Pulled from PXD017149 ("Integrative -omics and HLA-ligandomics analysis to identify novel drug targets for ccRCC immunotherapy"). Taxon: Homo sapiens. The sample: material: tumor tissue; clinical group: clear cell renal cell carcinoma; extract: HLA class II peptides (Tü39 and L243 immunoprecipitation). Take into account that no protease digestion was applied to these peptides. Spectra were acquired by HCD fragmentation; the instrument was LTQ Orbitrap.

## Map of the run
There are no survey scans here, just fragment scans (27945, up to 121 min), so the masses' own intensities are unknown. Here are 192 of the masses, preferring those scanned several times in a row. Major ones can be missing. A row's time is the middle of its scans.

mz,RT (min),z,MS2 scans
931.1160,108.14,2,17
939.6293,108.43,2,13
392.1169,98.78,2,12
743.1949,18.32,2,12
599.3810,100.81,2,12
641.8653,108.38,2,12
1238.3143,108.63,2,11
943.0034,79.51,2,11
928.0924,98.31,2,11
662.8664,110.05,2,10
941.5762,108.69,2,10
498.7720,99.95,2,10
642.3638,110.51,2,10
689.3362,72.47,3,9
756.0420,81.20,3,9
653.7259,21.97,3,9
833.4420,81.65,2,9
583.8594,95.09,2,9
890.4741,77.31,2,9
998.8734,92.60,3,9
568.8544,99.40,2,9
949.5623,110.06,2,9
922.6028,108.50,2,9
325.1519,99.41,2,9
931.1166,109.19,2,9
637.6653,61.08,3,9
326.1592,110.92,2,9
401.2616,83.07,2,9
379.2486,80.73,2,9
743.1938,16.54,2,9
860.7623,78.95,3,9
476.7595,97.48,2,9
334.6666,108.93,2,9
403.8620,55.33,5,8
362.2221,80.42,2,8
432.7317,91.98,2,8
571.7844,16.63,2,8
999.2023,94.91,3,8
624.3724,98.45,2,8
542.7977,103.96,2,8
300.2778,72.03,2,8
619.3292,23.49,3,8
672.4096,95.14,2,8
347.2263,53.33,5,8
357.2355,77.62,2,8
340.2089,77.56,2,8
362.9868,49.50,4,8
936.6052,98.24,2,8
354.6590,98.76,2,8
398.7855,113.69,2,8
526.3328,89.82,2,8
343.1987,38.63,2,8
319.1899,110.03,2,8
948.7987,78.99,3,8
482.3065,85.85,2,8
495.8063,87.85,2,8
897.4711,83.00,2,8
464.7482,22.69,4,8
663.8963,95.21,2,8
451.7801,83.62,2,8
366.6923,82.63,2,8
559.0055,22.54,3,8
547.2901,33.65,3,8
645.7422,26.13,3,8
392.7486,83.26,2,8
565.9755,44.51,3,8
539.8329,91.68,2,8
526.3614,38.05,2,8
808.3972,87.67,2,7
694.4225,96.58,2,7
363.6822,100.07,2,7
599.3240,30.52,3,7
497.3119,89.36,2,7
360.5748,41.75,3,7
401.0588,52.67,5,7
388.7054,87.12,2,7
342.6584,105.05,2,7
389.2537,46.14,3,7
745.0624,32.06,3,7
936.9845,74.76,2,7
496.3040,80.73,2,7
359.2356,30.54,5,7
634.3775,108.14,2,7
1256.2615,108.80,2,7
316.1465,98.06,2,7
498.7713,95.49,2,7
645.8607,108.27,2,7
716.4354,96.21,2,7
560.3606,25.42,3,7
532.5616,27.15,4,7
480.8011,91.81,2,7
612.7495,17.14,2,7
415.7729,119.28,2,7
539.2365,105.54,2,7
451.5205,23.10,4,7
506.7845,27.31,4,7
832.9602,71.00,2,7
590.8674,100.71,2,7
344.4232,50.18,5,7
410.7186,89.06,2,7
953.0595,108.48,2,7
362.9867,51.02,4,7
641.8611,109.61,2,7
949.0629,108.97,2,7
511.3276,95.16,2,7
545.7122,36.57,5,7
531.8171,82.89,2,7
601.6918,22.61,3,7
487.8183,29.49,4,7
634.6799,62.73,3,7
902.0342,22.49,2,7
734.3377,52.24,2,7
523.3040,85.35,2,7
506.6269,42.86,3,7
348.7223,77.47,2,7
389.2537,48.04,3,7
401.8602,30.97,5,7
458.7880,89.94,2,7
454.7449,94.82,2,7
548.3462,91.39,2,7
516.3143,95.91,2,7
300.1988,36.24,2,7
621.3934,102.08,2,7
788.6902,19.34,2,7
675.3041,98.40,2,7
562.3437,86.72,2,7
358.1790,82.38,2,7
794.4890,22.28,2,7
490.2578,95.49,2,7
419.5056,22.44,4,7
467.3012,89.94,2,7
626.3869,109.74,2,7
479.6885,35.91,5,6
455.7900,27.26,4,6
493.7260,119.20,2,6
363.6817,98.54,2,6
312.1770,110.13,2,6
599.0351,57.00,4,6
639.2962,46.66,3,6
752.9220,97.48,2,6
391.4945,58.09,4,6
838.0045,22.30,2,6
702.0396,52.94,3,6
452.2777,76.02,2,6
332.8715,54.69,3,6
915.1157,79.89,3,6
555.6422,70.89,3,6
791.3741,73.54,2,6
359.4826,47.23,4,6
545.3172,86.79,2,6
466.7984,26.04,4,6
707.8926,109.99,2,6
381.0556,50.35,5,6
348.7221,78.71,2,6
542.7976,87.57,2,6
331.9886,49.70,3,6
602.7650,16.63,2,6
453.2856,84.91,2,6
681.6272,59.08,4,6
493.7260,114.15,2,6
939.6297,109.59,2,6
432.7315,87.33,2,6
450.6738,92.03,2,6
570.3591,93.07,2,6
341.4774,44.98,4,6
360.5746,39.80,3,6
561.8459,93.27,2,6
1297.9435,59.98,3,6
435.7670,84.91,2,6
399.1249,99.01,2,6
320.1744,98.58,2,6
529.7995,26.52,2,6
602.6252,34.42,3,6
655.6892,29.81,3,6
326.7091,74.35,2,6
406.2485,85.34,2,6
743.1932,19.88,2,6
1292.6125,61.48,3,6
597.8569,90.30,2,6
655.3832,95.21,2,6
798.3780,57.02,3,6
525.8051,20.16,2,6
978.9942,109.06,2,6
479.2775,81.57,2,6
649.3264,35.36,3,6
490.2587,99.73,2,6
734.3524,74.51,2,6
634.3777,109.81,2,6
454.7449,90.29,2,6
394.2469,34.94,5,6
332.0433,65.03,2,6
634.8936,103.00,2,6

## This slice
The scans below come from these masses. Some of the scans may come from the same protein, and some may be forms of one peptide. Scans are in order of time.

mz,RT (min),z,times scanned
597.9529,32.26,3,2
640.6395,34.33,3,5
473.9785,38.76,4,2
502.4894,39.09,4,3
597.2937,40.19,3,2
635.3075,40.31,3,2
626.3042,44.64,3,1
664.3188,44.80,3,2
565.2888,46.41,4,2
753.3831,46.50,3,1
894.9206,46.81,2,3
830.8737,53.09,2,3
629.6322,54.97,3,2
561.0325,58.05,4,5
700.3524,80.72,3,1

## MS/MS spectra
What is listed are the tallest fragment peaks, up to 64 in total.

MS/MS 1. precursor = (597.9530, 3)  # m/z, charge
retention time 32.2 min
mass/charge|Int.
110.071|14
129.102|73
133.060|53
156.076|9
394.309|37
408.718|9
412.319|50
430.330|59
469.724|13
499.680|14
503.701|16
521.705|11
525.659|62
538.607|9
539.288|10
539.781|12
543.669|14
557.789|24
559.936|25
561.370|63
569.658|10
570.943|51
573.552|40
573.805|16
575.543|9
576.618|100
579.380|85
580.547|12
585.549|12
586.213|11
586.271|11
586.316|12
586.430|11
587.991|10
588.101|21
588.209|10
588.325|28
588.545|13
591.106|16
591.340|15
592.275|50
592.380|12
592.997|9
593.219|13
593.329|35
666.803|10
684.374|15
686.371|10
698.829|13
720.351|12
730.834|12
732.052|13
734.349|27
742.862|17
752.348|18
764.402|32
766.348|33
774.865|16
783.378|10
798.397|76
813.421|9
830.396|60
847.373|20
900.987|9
What it could be:
- VM[+15.9949]REWEEAERQAKN - fairly confident
Ions assigned: 576.618 is prec-CH4SO 3+; 830.396 is b13 2+; 133.060 is y1; 592.275 is prec-NH3 3+; 766.348 is b12 2+; 847.373 is b6; 730.834 is b11 2+; 666.803 is b10 2+; 783.378 is b6-CH4SO; 408.718 is y7 2+

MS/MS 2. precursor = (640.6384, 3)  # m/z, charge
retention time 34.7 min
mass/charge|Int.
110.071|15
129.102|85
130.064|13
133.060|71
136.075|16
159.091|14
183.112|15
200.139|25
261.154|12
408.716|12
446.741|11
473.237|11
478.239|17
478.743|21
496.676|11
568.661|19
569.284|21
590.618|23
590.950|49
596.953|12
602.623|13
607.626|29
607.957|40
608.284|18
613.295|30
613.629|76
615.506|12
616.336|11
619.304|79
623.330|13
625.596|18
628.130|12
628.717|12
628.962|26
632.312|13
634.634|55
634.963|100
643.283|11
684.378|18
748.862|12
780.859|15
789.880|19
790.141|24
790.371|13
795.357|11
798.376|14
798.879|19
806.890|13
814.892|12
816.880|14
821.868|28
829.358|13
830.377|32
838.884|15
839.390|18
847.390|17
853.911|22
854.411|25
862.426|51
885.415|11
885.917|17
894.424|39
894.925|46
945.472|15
Relative to scan 1, the neutral mass is about 128.06 Da heavier. Shared peaks include that scan's y1 and y7 2+. Moved by the same mass, divided by the ion's charge: scan 1's b12 2+ to 830.377 (b13 2+ here), b13 2+ to 894.424 (b14 2+ here).
What it could be:
- QVM[+15.9949]REWEEAERQAKN - fairly confident
Ions assigned: 634.963 is prec-NH3 3+; 619.304 is prec-CH4SO 3+; 133.060 is y1; 634.634 is prec-H2O 3+; 894.925 is b14 2+ isotope; 894.424 is b14 2+; 830.377 is b13 2+; 821.868 is b13-NH3 2+; 200.139 is a2; 885.917 is b14-NH3 2+; 945.472 is y8; 159.091 is W immonium; 829.358 is b6-NH3; 261.154 is y2; 408.716 is y7 2+; 643.283 is b5-NH3; 473.237 is y8 2+; 885.415 is b14-H2O 2+

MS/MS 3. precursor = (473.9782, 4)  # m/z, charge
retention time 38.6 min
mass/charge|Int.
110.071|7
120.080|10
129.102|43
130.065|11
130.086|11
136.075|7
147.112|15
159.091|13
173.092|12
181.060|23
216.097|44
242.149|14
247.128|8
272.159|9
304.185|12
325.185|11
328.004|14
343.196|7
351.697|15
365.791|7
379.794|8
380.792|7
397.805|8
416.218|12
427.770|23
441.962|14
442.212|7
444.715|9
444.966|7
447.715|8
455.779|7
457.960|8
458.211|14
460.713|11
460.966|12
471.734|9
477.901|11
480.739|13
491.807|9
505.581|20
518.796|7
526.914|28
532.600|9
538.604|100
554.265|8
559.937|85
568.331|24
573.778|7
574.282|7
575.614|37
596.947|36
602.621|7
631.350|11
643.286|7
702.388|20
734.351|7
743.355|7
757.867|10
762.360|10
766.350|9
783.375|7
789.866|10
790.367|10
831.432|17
What it could be:
- SQVM[+15.9949]REWEEAERQAK - confident
Ions assigned: 559.937 is y13 3+; 216.097 is b2; 129.102 is y1-H2O; 526.914 is y12 3+; 702.388 is y6; 831.432 is y7; 147.112 is y1; 351.697 is y6 2+; 458.211 is b7-H2O 2+; 159.091 is W immonium; 480.739 is y8 2+; 416.218 is y7 2+; 130.086 is y1-NH3; 477.901 is y11 3+; 631.350 is y5; 790.367 is y12 2+ isotope; 757.867 is y12-CH4SO 2+; 789.866 is y12 2+; 471.734 is y8-H2O 2+; 574.282 is y9 2+ isotope; 573.778 is y9 2+; 602.621 is y14 3+

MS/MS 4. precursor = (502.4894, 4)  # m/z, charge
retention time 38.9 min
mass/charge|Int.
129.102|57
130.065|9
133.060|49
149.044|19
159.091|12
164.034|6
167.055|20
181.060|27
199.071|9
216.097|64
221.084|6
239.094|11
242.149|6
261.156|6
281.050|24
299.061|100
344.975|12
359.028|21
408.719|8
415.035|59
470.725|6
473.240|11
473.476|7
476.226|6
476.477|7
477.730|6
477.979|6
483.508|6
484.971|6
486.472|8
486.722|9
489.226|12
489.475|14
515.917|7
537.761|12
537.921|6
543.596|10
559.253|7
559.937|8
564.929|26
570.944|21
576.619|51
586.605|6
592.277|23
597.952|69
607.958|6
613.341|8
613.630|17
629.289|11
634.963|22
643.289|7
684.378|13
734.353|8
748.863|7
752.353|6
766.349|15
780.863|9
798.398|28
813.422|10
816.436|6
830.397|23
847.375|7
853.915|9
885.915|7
Compared with scan 2, this peptide measures about 87.04 Da heavier. Shared peaks include scan 2's y1, y2, y7 2+ and y8 2+.
What it could be:
- SQVM[+15.9949]REWEEAERQAKN - confident
Ions assigned: 597.952 is y14 3+; 216.097 is b2; 133.060 is y1; 564.929 is y13 3+; 537.761 is y9 2+; 159.091 is W immonium; 473.240 is y8 2+; 199.071 is b2-NH3; 408.719 is y7 2+; 515.917 is y12 3+; 559.253 is b13 3+; 261.156 is y2; 816.436 is y7

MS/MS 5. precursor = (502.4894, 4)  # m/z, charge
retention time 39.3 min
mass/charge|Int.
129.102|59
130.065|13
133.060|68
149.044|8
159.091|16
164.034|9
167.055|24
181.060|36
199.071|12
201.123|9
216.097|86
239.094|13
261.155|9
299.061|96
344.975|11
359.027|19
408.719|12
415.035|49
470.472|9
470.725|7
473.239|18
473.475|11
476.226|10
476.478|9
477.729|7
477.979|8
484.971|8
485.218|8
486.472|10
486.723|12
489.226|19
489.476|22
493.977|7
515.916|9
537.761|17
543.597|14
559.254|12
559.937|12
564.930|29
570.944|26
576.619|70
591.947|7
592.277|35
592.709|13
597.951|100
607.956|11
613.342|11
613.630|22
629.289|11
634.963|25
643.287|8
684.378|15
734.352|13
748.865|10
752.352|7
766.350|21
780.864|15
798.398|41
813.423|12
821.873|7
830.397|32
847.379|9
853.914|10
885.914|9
Same precursor as scan 4 and at about the same time. The peaks in common include that scan's y1, y2, y7 2+, y8 2+, y9 2+, y12 3+, y13 3+ and y14 3+.
What it could be:
- SQVM[+15.9949]REWEEAERQAKN - confident
Ions assigned: 597.951 is y14 3+; 216.097 is b2; 133.060 is y1; 564.930 is y13 3+; 473.239 is y8 2+; 537.761 is y9 2+; 159.091 is W immonium; 199.071 is b2-NH3; 408.719 is y7 2+; 559.254 is b13 3+; 515.916 is y12 3+; 261.155 is y2

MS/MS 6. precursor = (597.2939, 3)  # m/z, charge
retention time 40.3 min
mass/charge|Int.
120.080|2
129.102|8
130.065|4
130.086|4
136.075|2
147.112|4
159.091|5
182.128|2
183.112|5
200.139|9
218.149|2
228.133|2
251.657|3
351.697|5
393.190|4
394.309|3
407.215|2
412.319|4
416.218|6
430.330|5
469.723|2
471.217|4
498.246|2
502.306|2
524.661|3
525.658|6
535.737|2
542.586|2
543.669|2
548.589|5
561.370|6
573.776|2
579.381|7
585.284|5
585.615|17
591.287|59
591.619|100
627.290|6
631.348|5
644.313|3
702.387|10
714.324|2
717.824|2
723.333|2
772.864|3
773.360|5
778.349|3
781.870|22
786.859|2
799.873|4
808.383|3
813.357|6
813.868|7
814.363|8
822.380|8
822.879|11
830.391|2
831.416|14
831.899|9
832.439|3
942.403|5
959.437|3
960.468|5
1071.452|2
Relative to scan 3, the neutral mass is about 103.02 Da lighter. Shared peaks include that scan's y1, y5, y6, y6 2+, y7 2+ and y9 2+.
What it could be:
- QVMREWEEAERQAK - confident
Ions assigned: 591.619 is prec-NH3 3+; 591.287 is prec-H2O 3+; 781.870 is y12 2+; 822.879 is b13 2+ isotope; 702.387 is y6; 200.139 is a2; 129.102 is y1-H2O; 822.380 is b13 2+; 814.363 is b13-NH3 2+ isotope; 813.868 is b13-NH3 2+; 627.290 is b5-NH3; 416.218 is y7 2+; 960.468 is y8; 631.348 is y5; 351.697 is y6 2+; 942.403 is b7-NH3; 159.091 is W immonium; 773.360 is y12-NH3 2+; 147.112 is y1; 130.086 is y1-NH3; 471.217 is b7-H2O 2+; 959.437 is b7; 778.349 is b12-NH3 2+; 772.864 is y12-H2O 2+; 644.313 is b5; 251.657 is y4 2+; 1071.452 is b8-NH3; 830.391 is b6; 786.859 is b12 2+; 535.737 is b8-H2O 2+; 498.246 is b4-NH3; 573.776 is y9 2+; 502.306 is y4; 228.133 is b2; 218.149 is y2; 714.324 is b11-NH3 2+; 407.215 is y7-H2O 2+

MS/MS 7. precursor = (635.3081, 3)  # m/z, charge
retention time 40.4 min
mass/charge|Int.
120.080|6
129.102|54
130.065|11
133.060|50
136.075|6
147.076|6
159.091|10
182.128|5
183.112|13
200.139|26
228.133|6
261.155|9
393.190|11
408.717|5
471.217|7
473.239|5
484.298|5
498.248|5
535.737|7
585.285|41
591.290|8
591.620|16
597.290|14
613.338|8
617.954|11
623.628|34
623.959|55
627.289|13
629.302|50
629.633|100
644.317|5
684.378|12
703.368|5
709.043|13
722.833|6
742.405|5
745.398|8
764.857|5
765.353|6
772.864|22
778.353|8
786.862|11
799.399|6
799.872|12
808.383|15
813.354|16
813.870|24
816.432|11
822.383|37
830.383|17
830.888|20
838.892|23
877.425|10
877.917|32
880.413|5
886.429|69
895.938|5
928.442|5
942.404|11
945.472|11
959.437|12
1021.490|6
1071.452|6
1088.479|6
Against scan 2, this peptide measures about 15.99 Da lighter. Recurring here: that scan's y1, y2, y7 2+, y8 and y8 2+. Moved by the same mass, divided by the ion's charge: that scan's b13 2+ to 822.383, b14 2+ to 886.429.
What it could be:
- QVMREWEEAERQAKN - confident
Ions assigned: 629.633 is prec-NH3 3+; 886.429 is b14 2+; 133.060 is y1; 629.302 is prec-H2O 3+; 822.383 is b13 2+; 877.917 is b14-NH3 2+; 200.139 is a2; 813.870 is b13-NH3 2+; 838.892 is y13 2+; 627.289 is b5-NH3; 959.437 is b7; 942.404 is b7-NH3; 816.432 is y7; 786.862 is b12 2+; 945.472 is y8; 159.091 is W immonium; 877.425 is b14-H2O 2+; 261.155 is y2; 745.398 is y6; 778.353 is b12-NH3 2+; 535.737 is b8-H2O 2+; 471.217 is b7-H2O 2+; 1071.452 is b8-NH3; 228.133 is b2; 765.353 is y12-NH3 2+ isotope; 799.399 is y7-NH3; 1088.479 is b8; 722.833 is b11 2+; 928.442 is y8-NH3; 644.317 is b5; 498.248 is b4-NH3; 484.298 is int. RQAK; 764.857 is y12-NH3 2+; 473.239 is y8 2+; 408.717 is y7 2+

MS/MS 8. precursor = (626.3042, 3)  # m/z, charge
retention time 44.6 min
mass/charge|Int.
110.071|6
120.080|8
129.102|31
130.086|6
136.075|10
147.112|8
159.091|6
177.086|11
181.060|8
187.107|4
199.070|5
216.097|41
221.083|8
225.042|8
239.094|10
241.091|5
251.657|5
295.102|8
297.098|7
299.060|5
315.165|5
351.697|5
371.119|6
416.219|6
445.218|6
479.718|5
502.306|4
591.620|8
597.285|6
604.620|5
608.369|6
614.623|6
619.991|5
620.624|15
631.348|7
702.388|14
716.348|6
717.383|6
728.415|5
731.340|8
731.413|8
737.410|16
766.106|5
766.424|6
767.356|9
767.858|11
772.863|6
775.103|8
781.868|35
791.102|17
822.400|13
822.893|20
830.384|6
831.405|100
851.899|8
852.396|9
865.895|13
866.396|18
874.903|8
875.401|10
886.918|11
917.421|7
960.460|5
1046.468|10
Compared with scan 3, this peptide measures about 15.99 Da lighter. Recurring here: that scan's b2, y1, y5, y6, y6 2+ and y7 2+. Moved by the same mass, divided by the ion's charge: that scan's y12 2+ to 781.868.
What it could be:
- SQVMREWEEAERQAK - confident
Ions assigned: 831.405 is y13 2+; 216.097 is b2; 781.868 is y12 2+; 129.102 is y1-H2O; 822.893 is y13-NH3 2+; 866.396 is b14 2+ isotope; 620.624 is prec-NH3 3+; 702.388 is y6; 865.895 is b14 2+; 822.400 is y13-H2O 2+; 886.918 is y14-NH3 2+; 1046.468 is b8; 731.340 is b6; 147.112 is y1; 631.348 is y5; 917.421 is b7; 716.348 is y11 2+; 159.091 is W immonium; 830.384 is b13 2+; 130.086 is y1-NH3; 772.863 is y12-H2O 2+; 416.219 is y7 2+; 960.460 is y8; 251.657 is y4 2+; 315.165 is b3; 351.697 is y6 2+; 199.070 is b2-NH3; 502.306 is y4

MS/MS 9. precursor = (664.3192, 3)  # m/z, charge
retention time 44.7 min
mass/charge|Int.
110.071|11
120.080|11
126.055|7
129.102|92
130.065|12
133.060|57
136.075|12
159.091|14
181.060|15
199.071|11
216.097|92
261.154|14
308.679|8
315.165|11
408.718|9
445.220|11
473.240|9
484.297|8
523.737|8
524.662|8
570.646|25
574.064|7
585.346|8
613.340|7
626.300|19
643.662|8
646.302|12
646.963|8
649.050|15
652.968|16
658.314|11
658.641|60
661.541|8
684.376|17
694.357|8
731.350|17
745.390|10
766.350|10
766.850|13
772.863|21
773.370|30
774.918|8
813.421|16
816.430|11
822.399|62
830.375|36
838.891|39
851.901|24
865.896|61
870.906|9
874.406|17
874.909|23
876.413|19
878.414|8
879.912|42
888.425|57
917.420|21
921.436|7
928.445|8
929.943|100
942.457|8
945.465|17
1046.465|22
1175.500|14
Relative to scan 4, the neutral mass is about 15.99 Da lighter. Shared peaks include that scan's b2, y1, y2, y7, y7 2+ and y8 2+.
What it could be:
- SQVMREWEEAERQAKN - confident
Ions assigned: 929.943 is b15 2+; 216.097 is b2; 865.896 is b14 2+; 658.641 is prec-NH3 3+; 133.060 is y1; 888.425 is y14 2+; 879.912 is y14-NH3 2+; 838.891 is y13 2+; 830.375 is b13 2+; 773.370 is y12 2+; 1046.465 is b8; 917.420 is b7; 731.350 is b6; 945.465 is y8; 261.154 is y2; 1175.500 is b9; 159.091 is W immonium; 766.850 is b12 2+ isotope; 199.071 is b2-NH3; 315.165 is b3; 658.314 is prec-H2O 3+; 816.430 is y7; 745.390 is y6; 766.350 is b12 2+; 473.240 is y8 2+; 408.718 is y7 2+; 484.297 is int. RQAK; 523.737 is b8 2+; 308.679 is y5 2+; 928.445 is y8-NH3; 921.436 is b15-NH3 2+

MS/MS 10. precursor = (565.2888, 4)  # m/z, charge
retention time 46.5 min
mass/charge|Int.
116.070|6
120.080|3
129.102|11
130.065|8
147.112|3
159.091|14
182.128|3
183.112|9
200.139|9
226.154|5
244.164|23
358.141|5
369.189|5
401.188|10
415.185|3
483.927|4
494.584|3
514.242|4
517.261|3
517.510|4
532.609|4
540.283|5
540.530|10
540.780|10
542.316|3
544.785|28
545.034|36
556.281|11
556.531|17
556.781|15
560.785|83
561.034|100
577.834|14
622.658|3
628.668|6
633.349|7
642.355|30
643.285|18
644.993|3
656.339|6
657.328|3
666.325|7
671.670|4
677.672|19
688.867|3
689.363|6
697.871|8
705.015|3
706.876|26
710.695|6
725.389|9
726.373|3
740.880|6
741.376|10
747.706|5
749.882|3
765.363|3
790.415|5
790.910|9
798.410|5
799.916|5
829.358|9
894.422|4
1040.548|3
Relative to scan 2, the neutral mass is about 338.23 Da heavier. Shared peaks include that scan's b14 2+. Shifted by that mass, divided by the ion's charge: that scan's y7 2+ to 577.834 (y10 2+ here), y8 2+ to 642.355 (y11 2+ here).
What it could be:
- QVM[+15.9949]REWEEAERQAKNLPK - confident
Ions assigned: 561.034 is prec-NH3 4+; 560.785 is prec-H2O 4+; 642.355 is y11 2+; 706.876 is y12 2+; 244.164 is y2; 677.672 is y16 3+; 643.285 is b5-NH3; 159.091 is W immonium; 577.834 is y10 2+; 129.102 is y1-H2O; 200.139 is a2; 790.910 is y13-H2O 2+; 829.358 is b6-NH3; 697.871 is y12-H2O 2+; 633.349 is y11-H2O 2+; 710.695 is y17 3+; 226.154 is y2-H2O; 358.141 is b3-NH3; 799.916 is y13 2+; 894.422 is b14 2+; 514.242 is b4-NH3; 415.185 is b6-NH3 2+; 147.112 is y1; 542.316 is y9 2+

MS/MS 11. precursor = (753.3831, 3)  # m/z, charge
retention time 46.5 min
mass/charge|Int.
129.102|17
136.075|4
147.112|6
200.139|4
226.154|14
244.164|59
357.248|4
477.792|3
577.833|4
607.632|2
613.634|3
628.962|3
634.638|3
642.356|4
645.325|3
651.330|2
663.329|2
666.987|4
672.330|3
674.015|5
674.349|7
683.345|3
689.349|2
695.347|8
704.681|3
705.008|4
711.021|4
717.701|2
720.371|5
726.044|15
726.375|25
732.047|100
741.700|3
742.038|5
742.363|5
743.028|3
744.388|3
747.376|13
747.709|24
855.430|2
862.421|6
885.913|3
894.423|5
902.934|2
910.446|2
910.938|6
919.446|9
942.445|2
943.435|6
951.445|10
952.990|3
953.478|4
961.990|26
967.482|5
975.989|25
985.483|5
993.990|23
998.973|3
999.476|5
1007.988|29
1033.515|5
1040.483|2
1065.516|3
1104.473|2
Same neutral mass as scan 10, at another charge and at about the same time. The peaks in common include scan 10's b14 2+, y1, y2, y10 2+ and y11 2+.
What it could be:
- QVM[+15.9949]REWEEAERQAKNLPK - fairly confident
Ions assigned: 732.047 is prec-CH4SO 3+; 244.164 is y2; 1007.988 is b16 2+; 747.709 is prec-NH3 3+; 129.102 is y1-H2O; 226.154 is y2-H2O; 747.376 is prec-H2O 3+; 951.445 is b15 2+; 147.112 is y1; 894.423 is b14 2+; 999.476 is b16-NH3 2+; 642.356 is y11 2+; 577.833 is y10 2+; 357.248 is y3; 200.139 is a2; 998.973 is b16-H2O 2+; 477.792 is y8 2+; 885.913 is b14-NH3 2+; 1104.473 is b8; 942.445 is b15-H2O 2+; 855.430 is y14-H2O 2+

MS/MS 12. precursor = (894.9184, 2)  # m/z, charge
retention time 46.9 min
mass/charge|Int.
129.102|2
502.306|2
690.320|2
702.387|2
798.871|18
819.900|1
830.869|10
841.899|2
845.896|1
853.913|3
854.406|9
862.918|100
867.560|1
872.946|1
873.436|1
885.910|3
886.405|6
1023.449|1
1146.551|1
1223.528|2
What it could be:
- [-17.0265]-QVM[+15.9949]REWEEAERQAK - tentative
Ions assigned: 862.918 is prec-CH4SO 2+; 886.405 is prec-NH3 2+; 885.910 is prec-H2O 2+; 129.102 is y1-H2O; 502.306 is y4; 1223.528 is b10-CH4SO; 702.387 is y6; 1023.449 is b8-CH4SO; 1146.551 is y9

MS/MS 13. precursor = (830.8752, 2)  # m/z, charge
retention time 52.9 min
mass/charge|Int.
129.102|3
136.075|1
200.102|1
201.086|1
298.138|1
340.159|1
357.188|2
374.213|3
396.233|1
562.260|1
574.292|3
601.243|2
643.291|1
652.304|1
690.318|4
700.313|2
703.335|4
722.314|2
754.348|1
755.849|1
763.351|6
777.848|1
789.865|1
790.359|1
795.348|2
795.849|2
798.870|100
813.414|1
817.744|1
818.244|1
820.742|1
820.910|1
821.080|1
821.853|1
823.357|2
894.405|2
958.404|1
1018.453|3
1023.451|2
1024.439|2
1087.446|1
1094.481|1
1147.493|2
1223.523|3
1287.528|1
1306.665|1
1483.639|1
What it could be:
- [-17.0265]-QVM[+15.9949]REWEEAERQA - confident
Ions assigned: 798.870 is prec-CH4SO 2+; 703.335 is y6; 1018.453 is y8; 574.292 is y5; 374.213 is y3; 1223.523 is b10-CH4SO; 1023.451 is b8-CH4SO; 894.405 is b7-CH4SO; 1147.493 is y9; 722.314 is b11 2+; 357.188 is y3-NH3; 1287.528 is b10; 1094.481 is b9-CH4SO; 201.086 is y2-NH3; 1087.446 is b8; 958.404 is b7; 200.102 is y2-H2O; 643.291 is b5; 652.304 is y10 2+

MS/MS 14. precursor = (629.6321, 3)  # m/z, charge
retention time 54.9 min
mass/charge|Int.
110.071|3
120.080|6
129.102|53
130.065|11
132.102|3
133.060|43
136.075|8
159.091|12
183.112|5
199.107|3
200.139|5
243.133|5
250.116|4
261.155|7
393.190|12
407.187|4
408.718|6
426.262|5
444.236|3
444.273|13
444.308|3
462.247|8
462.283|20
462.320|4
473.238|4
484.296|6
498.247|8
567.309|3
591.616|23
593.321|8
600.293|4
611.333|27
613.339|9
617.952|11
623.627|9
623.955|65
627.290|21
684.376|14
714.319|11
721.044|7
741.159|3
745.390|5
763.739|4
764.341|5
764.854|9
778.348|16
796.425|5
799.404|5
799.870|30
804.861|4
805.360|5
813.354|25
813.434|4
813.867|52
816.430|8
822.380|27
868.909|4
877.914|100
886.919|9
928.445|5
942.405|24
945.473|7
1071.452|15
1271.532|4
Compared with scan 7, this peptide measures about 17.03 Da lighter. The peaks in common include that scan's y1, y2, y6, y7, y7 2+, y8 and y8 2+. Moved by the same mass, divided by the ion's charge: that scan's b5 to 627.290, b7 to 942.405, b8 to 1071.452, b11 2+ to 714.319, b12 2+ to 778.348.
What it could be:
- [-17.0265]-QVMREWEEAERQAKN - confident
Ions assigned: 877.914 is b14 2+; 623.955 is prec-NH3 3+; 813.867 is b13 2+; 133.060 is y1; 942.405 is b7; 627.290 is b5; 778.348 is b12 2+; 1071.452 is b8; 159.091 is W immonium; 714.319 is b11 2+; 623.627 is prec-H2O 3+; 764.854 is y12-NH3 2+; 816.430 is y7; 498.247 is b4; 261.155 is y2; 945.473 is y8; 484.296 is int. RQAK; 408.718 is y7 2+; 183.112 is a2; 799.404 is y7-NH3; 200.139 is int. AK; 745.390 is y6; 805.360 is b13-NH3 2+; 928.445 is y8-NH3; 868.909 is b14-H2O 2+; 804.861 is b13-H2O 2+; 473.238 is y8 2+; 407.187 is b6 2+; 1271.532 is b10

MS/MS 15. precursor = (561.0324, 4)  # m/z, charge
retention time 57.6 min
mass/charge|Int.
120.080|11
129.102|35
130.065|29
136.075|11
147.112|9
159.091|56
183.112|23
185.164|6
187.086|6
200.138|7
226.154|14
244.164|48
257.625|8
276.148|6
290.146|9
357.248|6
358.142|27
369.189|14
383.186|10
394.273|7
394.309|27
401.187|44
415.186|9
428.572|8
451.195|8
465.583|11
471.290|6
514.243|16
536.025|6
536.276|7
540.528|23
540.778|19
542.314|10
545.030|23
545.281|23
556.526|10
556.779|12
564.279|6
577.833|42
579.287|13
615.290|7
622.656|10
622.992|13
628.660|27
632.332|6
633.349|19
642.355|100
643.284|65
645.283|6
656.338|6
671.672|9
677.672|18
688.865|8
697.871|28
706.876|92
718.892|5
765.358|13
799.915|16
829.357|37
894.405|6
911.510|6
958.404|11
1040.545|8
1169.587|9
Relative to scan 10, the neutral mass is about 17.03 Da lighter. The peaks in common include scan 10's y1, y2, y9 2+, y10 2+, y11 2+, y12 2+, y13 2+ and y16 3+.
What it could be:
- [-17.0265]-QVM[+15.9949]REWEEAERQAKNLPK - confident
Ions assigned: 642.355 is y11 2+; 706.876 is y12 2+; 643.284 is b5; 159.091 is W immonium; 244.164 is y2; 577.833 is y10 2+; 829.357 is b6; 129.102 is y1-H2O; 697.871 is y12-H2O 2+; 628.660 is y15 3+; 358.142 is b3; 545.030 is prec-CH4SO 4+; 545.281 is prec-CH4SO 4+ isotope; 183.112 is a2; 633.349 is y11-H2O 2+; 677.672 is y16 3+; 514.243 is b4; 799.915 is y13 2+; 226.154 is y2-H2O; 579.287 is b5-CH4SO; 556.779 is prec-NH3 4+; 958.404 is b7; 556.526 is prec-H2O 4+; 542.314 is y9 2+; 415.186 is b6 2+; 147.112 is y1; 428.572 is y11 3+; 257.625 is b4 2+; 615.290 is a5; 200.138 is int. AK; 471.290 is y4; 357.248 is y3; 894.405 is b7-CH4SO

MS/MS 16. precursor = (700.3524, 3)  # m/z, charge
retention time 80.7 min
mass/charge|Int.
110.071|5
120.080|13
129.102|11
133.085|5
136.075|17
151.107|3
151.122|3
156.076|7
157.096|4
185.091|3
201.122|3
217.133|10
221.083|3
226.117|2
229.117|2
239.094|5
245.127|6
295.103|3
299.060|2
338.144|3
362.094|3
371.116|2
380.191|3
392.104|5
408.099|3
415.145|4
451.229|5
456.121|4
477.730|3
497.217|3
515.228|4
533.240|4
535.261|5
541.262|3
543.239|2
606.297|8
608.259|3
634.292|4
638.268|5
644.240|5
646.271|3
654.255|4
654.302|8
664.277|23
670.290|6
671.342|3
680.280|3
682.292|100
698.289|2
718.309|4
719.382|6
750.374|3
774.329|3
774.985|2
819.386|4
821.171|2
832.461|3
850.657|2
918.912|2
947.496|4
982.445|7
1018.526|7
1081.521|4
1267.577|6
What it could be:
- SPDDKYIYVADILAHEIH - confident
Ions assigned: 136.075 is Y immonium; 606.297 is y5; 982.445 is b8; 1018.526 is y9; 156.076 is y1; 1267.577 is b11; 719.382 is y6; 535.261 is y4; 451.229 is int. LAHE; 110.071 is H immonium; 819.386 is b7; 947.496 is y8; 634.292 is b11 2+; 1081.521 is b9; 157.096 is a2; 415.145 is b4; 541.262 is b9 2+; 380.191 is y3-H2O; 338.144 is int. AHE; 671.342 is y17 3+; 185.091 is b2; 832.461 is y7; 543.239 is b5

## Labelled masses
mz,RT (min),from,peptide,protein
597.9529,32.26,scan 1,VM[+15.9949]REWEEAERQAKN,APP
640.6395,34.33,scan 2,QVM[+15.9949]REWEEAERQAKN,APP
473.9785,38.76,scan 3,SQVM[+15.9949]REWEEAERQAK,APP
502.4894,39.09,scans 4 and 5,SQVM[+15.9949]REWEEAERQAKN,APP
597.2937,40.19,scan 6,QVMREWEEAERQAK,APP
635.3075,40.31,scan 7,QVMREWEEAERQAKN,APP
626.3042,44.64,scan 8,SQVMREWEEAERQAK,APP
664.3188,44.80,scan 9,SQVMREWEEAERQAKN,APP
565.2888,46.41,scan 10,QVM[+15.9949]REWEEAERQAKNLPK,APP
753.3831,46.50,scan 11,QVM[+15.9949]REWEEAERQAKNLPK,APP
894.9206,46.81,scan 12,[-17.0265]-QVM[+15.9949]REWEEAERQAK (uncertain),"APP, if the peptide is right"
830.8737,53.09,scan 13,[-17.0265]-QVM[+15.9949]REWEEAERQA,APP
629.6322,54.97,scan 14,[-17.0265]-QVMREWEEAERQAKN,APP
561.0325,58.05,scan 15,[-17.0265]-QVM[+15.9949]REWEEAERQAKNLPK,APP
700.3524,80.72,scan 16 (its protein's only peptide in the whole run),SPDDKYIYVADILAHEIH,PON2 (rests on one peptide)

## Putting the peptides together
- Scans 1, 2, 3, 4, 5, 6, 7, 8, 9, 10, 11, 13, 14 and 15: 7 peptides of Amyloid-beta precursor protein (APP, P05067). These scans cover residues 407-425 of its 770 residues. Scan 12 may belong here too.